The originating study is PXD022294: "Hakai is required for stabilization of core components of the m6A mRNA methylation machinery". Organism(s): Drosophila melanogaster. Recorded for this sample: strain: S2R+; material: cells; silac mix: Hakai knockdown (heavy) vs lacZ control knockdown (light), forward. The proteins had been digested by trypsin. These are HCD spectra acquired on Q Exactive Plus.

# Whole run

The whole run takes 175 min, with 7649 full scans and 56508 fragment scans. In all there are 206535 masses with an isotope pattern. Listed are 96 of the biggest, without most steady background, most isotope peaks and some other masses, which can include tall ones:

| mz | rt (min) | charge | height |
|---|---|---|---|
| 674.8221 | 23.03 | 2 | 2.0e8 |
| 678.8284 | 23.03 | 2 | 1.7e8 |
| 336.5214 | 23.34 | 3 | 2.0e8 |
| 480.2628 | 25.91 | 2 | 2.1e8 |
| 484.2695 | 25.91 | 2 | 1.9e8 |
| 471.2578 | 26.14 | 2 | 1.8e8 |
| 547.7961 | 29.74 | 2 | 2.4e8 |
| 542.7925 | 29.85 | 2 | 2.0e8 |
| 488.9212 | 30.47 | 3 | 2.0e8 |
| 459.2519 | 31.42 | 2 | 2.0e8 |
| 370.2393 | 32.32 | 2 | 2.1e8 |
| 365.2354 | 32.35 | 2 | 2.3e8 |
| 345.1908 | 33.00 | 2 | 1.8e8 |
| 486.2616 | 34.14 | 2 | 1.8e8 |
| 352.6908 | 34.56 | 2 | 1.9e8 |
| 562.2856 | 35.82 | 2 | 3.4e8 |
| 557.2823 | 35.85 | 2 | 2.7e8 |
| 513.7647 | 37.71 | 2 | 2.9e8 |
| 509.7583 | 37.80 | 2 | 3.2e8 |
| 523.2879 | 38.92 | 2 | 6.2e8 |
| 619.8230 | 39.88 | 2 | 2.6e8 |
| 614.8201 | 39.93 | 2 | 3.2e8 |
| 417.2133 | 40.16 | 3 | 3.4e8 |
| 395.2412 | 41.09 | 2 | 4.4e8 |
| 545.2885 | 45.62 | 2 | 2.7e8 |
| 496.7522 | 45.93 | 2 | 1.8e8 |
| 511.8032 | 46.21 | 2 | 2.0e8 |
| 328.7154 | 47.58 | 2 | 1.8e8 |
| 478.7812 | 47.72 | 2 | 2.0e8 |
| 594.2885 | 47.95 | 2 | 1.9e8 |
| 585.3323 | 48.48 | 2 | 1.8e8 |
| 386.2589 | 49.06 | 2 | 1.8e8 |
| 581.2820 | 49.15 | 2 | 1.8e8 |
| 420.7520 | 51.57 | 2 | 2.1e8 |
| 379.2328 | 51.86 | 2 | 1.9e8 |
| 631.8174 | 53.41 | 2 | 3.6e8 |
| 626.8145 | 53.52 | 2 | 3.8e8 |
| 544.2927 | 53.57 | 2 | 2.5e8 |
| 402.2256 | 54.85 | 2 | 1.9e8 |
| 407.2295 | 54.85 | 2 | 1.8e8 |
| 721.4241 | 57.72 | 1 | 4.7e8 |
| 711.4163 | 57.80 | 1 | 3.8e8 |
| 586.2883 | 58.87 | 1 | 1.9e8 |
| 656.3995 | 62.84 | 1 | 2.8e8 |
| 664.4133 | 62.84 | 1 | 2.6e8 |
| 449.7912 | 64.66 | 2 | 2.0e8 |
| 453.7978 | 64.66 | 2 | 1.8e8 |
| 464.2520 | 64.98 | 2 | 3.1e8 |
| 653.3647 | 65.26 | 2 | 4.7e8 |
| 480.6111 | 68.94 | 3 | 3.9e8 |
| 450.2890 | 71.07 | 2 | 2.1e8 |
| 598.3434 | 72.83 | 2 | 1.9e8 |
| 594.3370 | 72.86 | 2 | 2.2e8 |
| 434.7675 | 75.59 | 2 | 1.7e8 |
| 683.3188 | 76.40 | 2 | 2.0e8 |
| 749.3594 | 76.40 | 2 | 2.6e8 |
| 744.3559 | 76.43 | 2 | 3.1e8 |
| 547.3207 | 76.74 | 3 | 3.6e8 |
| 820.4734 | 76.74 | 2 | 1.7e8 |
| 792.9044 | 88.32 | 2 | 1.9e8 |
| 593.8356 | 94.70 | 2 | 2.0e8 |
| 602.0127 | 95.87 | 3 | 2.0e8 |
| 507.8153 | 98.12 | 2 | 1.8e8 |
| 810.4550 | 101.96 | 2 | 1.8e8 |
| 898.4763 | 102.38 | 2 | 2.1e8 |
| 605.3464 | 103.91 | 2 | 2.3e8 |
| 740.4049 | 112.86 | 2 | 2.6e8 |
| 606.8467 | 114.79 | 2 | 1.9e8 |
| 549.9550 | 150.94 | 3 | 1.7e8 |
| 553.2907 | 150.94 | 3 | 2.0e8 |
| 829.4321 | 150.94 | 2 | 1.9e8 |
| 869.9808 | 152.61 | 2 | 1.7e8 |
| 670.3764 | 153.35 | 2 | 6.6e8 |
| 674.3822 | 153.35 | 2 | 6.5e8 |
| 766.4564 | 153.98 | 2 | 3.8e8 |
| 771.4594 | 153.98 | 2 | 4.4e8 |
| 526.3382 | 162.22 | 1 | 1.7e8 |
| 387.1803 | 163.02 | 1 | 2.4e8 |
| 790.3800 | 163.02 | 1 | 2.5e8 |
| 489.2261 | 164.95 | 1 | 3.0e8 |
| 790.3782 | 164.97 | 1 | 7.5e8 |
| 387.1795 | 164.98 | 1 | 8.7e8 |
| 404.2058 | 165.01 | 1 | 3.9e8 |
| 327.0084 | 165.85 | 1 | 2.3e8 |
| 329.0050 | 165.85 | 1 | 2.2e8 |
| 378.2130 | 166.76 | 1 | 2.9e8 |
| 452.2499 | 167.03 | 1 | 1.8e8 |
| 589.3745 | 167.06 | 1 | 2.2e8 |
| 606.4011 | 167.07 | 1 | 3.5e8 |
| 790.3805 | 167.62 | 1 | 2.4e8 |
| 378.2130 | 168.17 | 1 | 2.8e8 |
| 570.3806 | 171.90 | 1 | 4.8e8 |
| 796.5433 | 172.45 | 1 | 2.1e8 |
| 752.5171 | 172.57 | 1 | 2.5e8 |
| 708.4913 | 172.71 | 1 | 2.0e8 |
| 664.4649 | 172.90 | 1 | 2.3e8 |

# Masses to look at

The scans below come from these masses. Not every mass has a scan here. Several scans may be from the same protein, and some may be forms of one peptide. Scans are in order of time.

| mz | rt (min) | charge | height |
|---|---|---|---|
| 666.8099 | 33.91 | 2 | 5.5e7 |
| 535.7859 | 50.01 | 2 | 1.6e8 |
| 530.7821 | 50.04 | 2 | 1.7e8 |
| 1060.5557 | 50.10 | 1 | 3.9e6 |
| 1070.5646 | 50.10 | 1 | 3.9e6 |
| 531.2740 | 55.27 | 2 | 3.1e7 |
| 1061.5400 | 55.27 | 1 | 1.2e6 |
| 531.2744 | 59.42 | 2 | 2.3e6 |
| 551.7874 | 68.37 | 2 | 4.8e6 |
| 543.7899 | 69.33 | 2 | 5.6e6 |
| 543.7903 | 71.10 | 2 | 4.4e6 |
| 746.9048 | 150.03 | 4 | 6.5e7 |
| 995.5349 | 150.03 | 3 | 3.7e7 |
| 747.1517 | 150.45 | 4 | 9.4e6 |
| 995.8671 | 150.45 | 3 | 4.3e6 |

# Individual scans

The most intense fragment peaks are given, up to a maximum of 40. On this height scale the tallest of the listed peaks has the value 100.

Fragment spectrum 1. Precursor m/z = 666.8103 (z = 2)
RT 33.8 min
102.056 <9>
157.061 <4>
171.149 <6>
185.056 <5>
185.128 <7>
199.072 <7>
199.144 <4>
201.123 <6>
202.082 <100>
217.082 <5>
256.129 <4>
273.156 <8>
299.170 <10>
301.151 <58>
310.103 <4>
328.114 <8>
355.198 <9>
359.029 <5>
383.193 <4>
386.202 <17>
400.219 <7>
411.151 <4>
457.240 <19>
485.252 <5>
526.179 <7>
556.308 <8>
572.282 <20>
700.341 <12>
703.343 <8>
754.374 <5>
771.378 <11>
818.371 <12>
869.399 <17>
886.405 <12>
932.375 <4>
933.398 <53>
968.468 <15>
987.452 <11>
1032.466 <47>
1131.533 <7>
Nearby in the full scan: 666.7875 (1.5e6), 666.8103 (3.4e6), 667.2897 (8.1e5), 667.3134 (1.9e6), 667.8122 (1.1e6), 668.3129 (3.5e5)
Assignment: SNVVDDM[Oxidation]VASNR[Label:13C(6)15N(4)] (confidence 99%)
From: Inositol-3-phosphate synthase (Inos, O97477)
Assignments:
mz,ion
171.149,int. VV-CO
185.056,b2-NH3
185.128,y1
199.144,int. VV
202.082,b2
273.156,a3
299.170,y2
301.151,b3
383.193,b4-NH3
386.202,y3
400.219,b4
457.240,y4
556.308,y5
703.343,y6
754.374,y7-CH4SO
818.371,y7
869.399,y8-CH4SO
933.398,y8
968.468,y9-CH4SO
1032.466,y9
1131.533,y10

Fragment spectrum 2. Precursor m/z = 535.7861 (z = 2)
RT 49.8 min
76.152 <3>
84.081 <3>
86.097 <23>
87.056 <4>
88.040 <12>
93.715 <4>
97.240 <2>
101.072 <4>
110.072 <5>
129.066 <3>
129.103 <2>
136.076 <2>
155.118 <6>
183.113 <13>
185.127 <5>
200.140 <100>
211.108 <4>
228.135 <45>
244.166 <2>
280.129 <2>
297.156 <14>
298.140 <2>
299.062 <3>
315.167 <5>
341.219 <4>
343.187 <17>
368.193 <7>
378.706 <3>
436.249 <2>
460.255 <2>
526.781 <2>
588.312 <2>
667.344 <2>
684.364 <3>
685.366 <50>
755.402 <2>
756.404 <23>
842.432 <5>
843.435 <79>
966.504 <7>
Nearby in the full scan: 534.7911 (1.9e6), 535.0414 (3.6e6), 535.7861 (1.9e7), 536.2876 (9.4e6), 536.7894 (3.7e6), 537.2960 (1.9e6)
Assignment: NLSAPQQFR[Label:13C(6)15N(4)] (confidence 99%)
From: Inositol-3-phosphate synthase (Inos, O97477)
Assignments:
mz,ion
86.097,immonium L/I
87.056,a1
101.072,immonium Q
185.127,y1
200.140,a2
211.108,b2-NH3
228.135,b2
297.156,b3-H2O
298.140,b3-NH3
315.167,b3
343.187,y5++
368.193,b4-H2O
378.706,y6++
460.255,y3
526.781,p-H2O++
588.312,y4
685.366,y5
756.404,y6
843.435,y7

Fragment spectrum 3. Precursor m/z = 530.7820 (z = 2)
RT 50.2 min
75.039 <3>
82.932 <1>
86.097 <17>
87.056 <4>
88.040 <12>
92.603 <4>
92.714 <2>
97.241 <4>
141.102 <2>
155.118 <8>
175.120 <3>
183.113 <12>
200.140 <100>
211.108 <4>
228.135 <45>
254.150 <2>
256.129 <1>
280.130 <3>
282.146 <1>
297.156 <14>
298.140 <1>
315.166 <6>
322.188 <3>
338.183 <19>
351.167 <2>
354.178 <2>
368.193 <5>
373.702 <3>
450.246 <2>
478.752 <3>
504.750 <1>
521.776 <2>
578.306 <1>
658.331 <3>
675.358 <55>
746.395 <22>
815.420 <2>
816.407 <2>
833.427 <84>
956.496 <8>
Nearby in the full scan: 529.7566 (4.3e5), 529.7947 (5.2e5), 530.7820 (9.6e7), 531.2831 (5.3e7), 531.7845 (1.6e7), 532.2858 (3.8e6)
Relative to scan 2, the neutral mass is about 10.01 Da lighter. Recurring here: scan 2's b2 and b3. Moved by the same mass, divided by the ion's charge: scan 2's y1 to 175.120, y3 to 450.246, y4 to 578.306, y5 to 675.358, y5++ to 338.183.
Assignment: NLSAPQQFR (confidence 99%)
From: Inositol-3-phosphate synthase (Inos, O97477)
Assignments:
mz,ion
86.097,immonium L/I
87.056,a1
175.120,y1
200.140,a2
211.108,b2-NH3
228.135,b2
256.129,int. SAP
297.156,b3-H2O
298.140,b3-NH3
315.166,b3
322.188,y2
338.183,y5++
354.178,int. PQQ
368.193,b4-H2O
373.702,y6++
450.246,y3
521.776,p-H2O++
578.306,y4
658.331,y5-NH3
675.358,y5
746.395,y6
815.420,y7-H2O
816.407,y7-NH3
833.427,y7

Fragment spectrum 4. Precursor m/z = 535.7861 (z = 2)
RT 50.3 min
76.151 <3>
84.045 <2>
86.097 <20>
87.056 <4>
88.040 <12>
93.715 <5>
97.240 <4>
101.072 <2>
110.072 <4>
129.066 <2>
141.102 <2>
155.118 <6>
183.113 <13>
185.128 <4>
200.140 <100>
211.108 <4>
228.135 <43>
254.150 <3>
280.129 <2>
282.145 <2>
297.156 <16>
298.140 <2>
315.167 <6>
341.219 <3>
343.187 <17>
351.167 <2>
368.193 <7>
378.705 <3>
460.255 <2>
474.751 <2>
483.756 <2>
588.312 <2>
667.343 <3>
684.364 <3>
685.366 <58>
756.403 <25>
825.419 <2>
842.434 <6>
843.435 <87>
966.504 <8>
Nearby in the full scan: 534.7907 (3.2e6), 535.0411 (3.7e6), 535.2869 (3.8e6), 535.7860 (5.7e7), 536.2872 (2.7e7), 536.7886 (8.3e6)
The same precursor as scan 2 and at about the same time. Shared peaks include that scan's y1, y3, y4, y5, y5++, y6, y6++ and y7.
Assignment: NLSAPQQFR[Label:13C(6)15N(4)] (confidence 99%)
From: Inositol-3-phosphate synthase (Inos, O97477)
Assignments:
mz,ion
84.045,immonium Q-NH3
86.097,immonium L/I
87.056,a1
101.072,immonium Q
185.128,y1
200.140,a2
211.108,b2-NH3
228.135,b2
297.156,b3-H2O
298.140,b3-NH3
315.167,b3
343.187,y5++
368.193,b4-H2O
378.705,y6++
460.255,y3
588.312,y4
685.366,y5
756.403,y6
825.419,y7-H2O
843.435,y7

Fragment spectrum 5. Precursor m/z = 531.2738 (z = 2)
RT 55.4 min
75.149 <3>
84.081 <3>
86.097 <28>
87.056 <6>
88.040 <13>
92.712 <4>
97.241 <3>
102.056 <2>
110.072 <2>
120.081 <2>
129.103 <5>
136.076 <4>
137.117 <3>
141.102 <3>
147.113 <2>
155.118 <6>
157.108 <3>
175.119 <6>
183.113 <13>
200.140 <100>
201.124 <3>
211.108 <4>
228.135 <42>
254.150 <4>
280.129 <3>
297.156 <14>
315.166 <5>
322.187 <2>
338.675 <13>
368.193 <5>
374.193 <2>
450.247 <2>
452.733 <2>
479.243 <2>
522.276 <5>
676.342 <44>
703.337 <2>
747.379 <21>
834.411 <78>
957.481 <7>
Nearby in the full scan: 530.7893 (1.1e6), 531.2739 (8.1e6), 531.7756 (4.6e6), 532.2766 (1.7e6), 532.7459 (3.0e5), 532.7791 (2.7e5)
Against scan 3, this peptide measures about 0.98 Da heavier. Shared peaks include scan 3's b2, b3, y1, y2 and y3. Moved by the same mass, divided by the ion's charge: that scan's y5 to 676.342, y5++ to 338.675, y6 to 747.379, y6++ to 374.193, y7 to 834.411.
Assignment: NLSAPQ[Deamidated]QFR (confidence 90%); NLSAPQQ[Deamidated]FR (confidence 5%)
From: Inositol-3-phosphate synthase (Inos, O97477)
Assignments for the leading candidate:
mz,ion
86.097,immonium L/I
87.056,a1
120.081,immonium F
157.108,y1-H2O
175.119,y1
183.113,int. LS-H2O
200.140,a2
201.124,int. LS
211.108,b2-NH3
228.135,b2
297.156,b3-H2O
315.166,b3
322.187,y2
338.675,y5++
368.193,b4-H2O
374.193,y6++
450.247,y3
676.342,y5
747.379,y6
834.411,y7

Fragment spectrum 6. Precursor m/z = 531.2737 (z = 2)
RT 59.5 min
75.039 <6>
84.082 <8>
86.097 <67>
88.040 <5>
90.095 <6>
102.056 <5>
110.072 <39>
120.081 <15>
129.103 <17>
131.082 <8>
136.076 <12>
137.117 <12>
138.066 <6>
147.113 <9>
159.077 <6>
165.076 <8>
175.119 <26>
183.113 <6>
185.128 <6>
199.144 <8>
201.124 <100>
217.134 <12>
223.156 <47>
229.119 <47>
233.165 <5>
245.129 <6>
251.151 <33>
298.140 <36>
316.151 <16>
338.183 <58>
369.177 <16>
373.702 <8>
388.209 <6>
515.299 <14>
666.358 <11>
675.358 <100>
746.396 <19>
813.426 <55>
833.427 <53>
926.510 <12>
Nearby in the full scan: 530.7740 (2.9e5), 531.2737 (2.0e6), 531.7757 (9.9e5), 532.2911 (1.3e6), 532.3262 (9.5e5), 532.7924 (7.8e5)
Compared with scan 3, this peptide measures about 0.98 Da heavier. Recurring here: that scan's y1, y5, y5++, y6, y6++ and y7. Shifted by that mass: scan 3's b2 to 229.119, b3 to 316.151.
Assignment: N[Deamidated]LSAPQQFR (confidence 98%)
From: Inositol-3-phosphate synthase (Inos, O97477)
Assignments:
mz,ion
86.097,immonium L/I
88.040,a1
120.081,immonium F
131.082,int. SA-CO
159.077,int. SA
175.119,y1
201.124,a2
229.119,b2
298.140,b3-H2O
316.151,b3
338.183,y5++
369.177,b4-H2O
373.702,y6++
675.358,y5
746.396,y6
833.427,y7

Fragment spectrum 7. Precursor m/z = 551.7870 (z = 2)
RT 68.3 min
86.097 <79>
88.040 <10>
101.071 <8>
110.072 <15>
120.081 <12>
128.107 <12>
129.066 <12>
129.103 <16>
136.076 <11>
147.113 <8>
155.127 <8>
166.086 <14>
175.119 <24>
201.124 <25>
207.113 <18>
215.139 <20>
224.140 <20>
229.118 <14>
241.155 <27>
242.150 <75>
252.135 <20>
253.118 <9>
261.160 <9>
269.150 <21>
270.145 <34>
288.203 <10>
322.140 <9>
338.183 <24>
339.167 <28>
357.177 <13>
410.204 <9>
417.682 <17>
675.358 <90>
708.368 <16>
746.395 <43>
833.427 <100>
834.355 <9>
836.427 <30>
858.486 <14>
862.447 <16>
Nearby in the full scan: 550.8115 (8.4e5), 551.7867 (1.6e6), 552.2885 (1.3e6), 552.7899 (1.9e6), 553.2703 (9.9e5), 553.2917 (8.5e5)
Compared with scan 3, the neutral mass is about 42.01 Da heavier. Recurring here: that scan's y1, y5, y5++, y6 and y7. Shifted by that mass: scan 3's b2 to 270.145, b3 to 357.177.
Assignment: [Acetyl]-NLSAPQQFR (confidence 70%)
From: Inositol-3-phosphate synthase (Inos, O97477), if the peptide is right
Assignments:
mz,ion
86.097,immonium L/I
101.071,immonium Q
120.081,immonium F
129.066,a1
175.119,y1
201.124,int. LS
242.150,a2
252.135,b2-H2O
253.118,b2-NH3
270.145,b2
338.183,y5++
339.167,b3-H2O
357.177,b3
410.204,b4-H2O
675.358,y5
746.395,y6
833.427,y7

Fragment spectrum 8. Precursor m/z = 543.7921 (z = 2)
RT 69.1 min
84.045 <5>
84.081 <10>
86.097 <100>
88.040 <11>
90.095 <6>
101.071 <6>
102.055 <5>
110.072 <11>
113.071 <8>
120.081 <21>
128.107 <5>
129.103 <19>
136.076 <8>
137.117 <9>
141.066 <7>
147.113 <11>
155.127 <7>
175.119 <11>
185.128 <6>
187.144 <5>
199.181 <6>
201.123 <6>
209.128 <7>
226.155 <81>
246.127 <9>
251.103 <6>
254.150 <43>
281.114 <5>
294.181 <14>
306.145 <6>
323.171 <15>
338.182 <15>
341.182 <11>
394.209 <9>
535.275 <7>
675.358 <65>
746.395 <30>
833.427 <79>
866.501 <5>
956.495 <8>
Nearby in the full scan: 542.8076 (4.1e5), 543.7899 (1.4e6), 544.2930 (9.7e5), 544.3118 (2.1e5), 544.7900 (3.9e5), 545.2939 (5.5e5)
Relative to scan 3, this peptide measures about 26.02 Da heavier. The peaks in common include that scan's y1, y5, y5++, y6 and y7. Shifted by that mass: that scan's b2 to 254.150, b3 to 341.182.
Assignment: [Delta:H(2)C(2)]-NLSAPQQFR (confidence 85%)
From: Inositol-3-phosphate synthase (Inos, O97477)
Assignments:
mz,ion
84.045,immonium Q-NH3
86.097,immonium L/I
101.071,immonium Q
113.071,a1
120.081,immonium F
141.066,b1
175.119,y1
201.123,int. LS
226.155,a2
254.150,b2
323.171,b3-H2O
338.182,y5++
341.182,b3
394.209,b4-H2O
535.275,p-NH3++
675.358,y5
746.395,y6
833.427,y7

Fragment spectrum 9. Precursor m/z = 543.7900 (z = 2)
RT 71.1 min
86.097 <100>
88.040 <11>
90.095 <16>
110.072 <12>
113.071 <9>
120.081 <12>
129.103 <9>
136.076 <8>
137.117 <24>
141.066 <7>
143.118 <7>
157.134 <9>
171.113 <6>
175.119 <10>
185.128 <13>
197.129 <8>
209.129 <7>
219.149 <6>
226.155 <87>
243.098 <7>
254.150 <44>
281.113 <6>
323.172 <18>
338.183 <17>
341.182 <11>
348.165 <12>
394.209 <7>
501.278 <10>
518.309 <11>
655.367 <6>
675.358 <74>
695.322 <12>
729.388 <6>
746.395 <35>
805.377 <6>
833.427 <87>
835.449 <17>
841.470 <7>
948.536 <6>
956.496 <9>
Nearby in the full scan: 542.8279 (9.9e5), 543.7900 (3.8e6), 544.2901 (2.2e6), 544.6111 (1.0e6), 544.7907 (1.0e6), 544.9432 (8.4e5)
The same precursor as scan 8, but 2 min later. Shared peaks include that scan's b1, b2, b3, y1, y5, y5++, y6 and y7.
Assignment: [Delta:H(2)C(2)]-NLSAPQQFR (confidence 85%)
From: Inositol-3-phosphate synthase (Inos, O97477)
Assignments:
mz,ion
86.097,immonium L/I
113.071,a1
120.081,immonium F
141.066,b1
175.119,y1
226.155,a2
254.150,b2
323.172,b3-H2O
338.183,y5++
341.182,b3
394.209,b4-H2O
675.358,y5
746.395,y6
833.427,y7

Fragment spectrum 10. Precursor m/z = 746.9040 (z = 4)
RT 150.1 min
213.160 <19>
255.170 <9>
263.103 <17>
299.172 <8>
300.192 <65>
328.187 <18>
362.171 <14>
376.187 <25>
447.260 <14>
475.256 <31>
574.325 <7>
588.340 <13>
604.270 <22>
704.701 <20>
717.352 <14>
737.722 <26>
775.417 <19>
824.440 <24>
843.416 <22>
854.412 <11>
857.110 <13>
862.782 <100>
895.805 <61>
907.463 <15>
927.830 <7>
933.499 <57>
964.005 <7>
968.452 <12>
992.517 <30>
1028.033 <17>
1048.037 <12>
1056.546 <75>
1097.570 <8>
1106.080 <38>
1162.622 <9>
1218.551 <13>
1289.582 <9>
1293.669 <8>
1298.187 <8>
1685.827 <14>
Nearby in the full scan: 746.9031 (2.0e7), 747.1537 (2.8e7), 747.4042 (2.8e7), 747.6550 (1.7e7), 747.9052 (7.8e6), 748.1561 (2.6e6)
Assignment: SVLVDFLVGAGIKPVSIASYNHLGNNDGK (confidence 99%)
From: Inositol-3-phosphate synthase (Inos, O97477)
Assignments:
mz,ion
213.160,int. VL
263.103,int. DF
299.172,int. GAGI
300.192,b3
328.187,int. LVD
362.171,int. VDF
376.187,int. DFL
475.256,int. LVDF
604.270,y6
704.701,y21+++
717.352,y7
737.722,y22+++
775.417,y23+++
824.440,y24+++
843.416,y16++
854.412,y8
862.782,y25+++
895.805,y26+++
907.463,y17++
927.830,b27+++
933.499,y27+++
964.005,y18++
968.452,y9
992.517,y19++
1028.033,y20++
1048.037,y21-NH3++
1056.546,y21++
1097.570,y22-NH3++
1106.080,y22++
1162.622,y23++
1218.551,y11
1289.582,y12
1293.669,y25++
1685.827,y16

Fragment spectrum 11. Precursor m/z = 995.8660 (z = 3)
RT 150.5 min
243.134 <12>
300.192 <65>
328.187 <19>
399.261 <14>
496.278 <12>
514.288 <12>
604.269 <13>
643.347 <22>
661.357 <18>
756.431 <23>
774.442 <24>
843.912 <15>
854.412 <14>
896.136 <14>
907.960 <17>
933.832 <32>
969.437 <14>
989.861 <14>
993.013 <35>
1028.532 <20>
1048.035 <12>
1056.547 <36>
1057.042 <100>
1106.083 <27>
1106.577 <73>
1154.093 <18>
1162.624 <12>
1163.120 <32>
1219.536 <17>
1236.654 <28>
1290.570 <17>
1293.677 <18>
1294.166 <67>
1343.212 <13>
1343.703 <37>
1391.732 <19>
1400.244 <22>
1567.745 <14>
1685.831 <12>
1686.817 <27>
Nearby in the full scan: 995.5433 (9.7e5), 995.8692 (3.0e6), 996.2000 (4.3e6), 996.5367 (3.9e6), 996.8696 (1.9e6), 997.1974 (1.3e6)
Compared with scan 10, the neutral mass is about 0.99 Da heavier. Shared peaks include that scan's b3, y6 and y8. Shifted by that mass, divided by the ion's charge: that scan's y9 to 969.437, y11 to 1219.536, y12 to 1290.570, y16 to 1686.817, y16++ to 843.912.
Assignment: SVLVDFLVGAGIKPVSIASYN[Deamidated]HLGNNDGK (confidence 98%)
From: Inositol-3-phosphate synthase (Inos, O97477)
Assignments:
mz,ion
300.192,b3
328.187,int. LVD
399.261,b4
496.278,b5-H2O
514.288,b5
604.269,y6
643.347,b6-H2O
661.357,b6
756.431,b7-H2O
774.442,b7
843.912,y16++
854.412,y8
896.136,y26+++
907.960,y17++
933.832,y27+++
969.437,y9
989.861,p-H2O+++
993.013,y19++
1028.532,y20++
1048.035,y21-H2O++
1057.042,y21++
1106.577,y22++
1163.120,y23++
1219.536,y11
1236.654,y24++
1290.570,y12
1294.166,y25++
1343.703,y26++
1391.732,b27++
1400.244,y27++
1686.817,y16

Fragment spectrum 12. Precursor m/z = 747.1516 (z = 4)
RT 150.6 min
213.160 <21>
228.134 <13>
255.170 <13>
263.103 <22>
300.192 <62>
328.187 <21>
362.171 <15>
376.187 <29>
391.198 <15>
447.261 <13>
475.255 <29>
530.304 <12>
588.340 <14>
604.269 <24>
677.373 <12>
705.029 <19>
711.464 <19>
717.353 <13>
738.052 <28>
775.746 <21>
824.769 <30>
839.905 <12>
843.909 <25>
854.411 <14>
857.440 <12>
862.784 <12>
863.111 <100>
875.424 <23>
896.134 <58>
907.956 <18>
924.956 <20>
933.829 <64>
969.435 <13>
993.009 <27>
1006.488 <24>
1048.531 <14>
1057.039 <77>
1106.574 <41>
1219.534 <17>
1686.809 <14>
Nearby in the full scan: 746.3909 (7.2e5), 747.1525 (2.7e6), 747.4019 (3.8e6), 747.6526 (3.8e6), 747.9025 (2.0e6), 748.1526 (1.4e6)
Same neutral mass as scan 11, in a different charge state and at about the same time. Recurring here: scan 11's y16, y16++, y17++, y19++, y21++, y22++, y26+++ and y27+++.
Assignment: SVLVDFLVGAGIKPVSIASYN[Deamidated]HLGNNDGK (confidence 98%)
From: Inositol-3-phosphate synthase (Inos, O97477)
Assignments:
mz,ion
213.160,int. VL
228.134,int. VGA
263.103,int. DF
300.192,b3
328.187,int. LVD
362.171,int. VDF
376.187,int. DFL
475.255,int. LVDF
604.269,y6
705.029,y21+++
717.353,y7
738.052,y22+++
775.746,y23+++
824.769,y24+++
843.909,y16++
854.411,y8
863.111,y25+++
896.134,y26+++
907.956,y17++
933.829,y27+++
969.435,y9
993.009,y19++
1048.531,y21-NH3++
1057.039,y21++
1106.574,y22++
1219.534,y11
1686.809,y16

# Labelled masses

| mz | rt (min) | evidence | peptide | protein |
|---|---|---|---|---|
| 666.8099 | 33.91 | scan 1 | SNVVDDM[Oxidation]VASNR[Label:13C(6)15N(4)] | Inos |
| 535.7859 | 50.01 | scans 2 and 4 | NLSAPQQFR[Label:13C(6)15N(4)] | Inos |
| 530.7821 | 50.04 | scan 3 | NLSAPQQFR | Inos |
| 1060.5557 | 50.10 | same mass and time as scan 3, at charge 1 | NLSAPQQFR | Inos |
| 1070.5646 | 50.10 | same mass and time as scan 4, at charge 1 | NLSAPQQFR[Label:13C(6)15N(4)] | Inos |
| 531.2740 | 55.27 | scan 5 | NLSAPQ[Deamidated]QFR (site uncertain) | Inos |
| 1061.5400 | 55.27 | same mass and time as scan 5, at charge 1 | NLSAPQ[Deamidated]QFR (site uncertain) | Inos |
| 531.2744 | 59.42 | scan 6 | N[Deamidated]LSAPQQFR | Inos |
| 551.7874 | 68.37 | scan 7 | [Acetyl]-NLSAPQQFR (uncertain) | Inos, if the peptide is right |
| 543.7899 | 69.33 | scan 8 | [Delta:H(2)C(2)]-NLSAPQQFR | Inos |
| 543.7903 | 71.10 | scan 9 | [Delta:H(2)C(2)]-NLSAPQQFR | Inos |
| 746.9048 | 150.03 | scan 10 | SVLVDFLVGAGIKPVSIASYNHLGNNDGK | Inos |
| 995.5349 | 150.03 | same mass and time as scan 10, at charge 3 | SVLVDFLVGAGIKPVSIASYNHLGNNDGK | Inos |
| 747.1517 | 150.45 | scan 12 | SVLVDFLVGAGIKPVSIASYN[Deamidated]HLGNNDGK | Inos |
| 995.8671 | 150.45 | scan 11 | SVLVDFLVGAGIKPVSIASYN[Deamidated]HLGNNDGK | Inos |

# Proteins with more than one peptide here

- Scans 1, 2, 3, 4, 5, 6, 8, 9, 10, 11 and 12: 3 peptides of Inositol-3-phosphate synthase (Inos, O97477). These scans cover residues 317-354 and 361-372 of its 565 residues. Scan 7 may belong here too.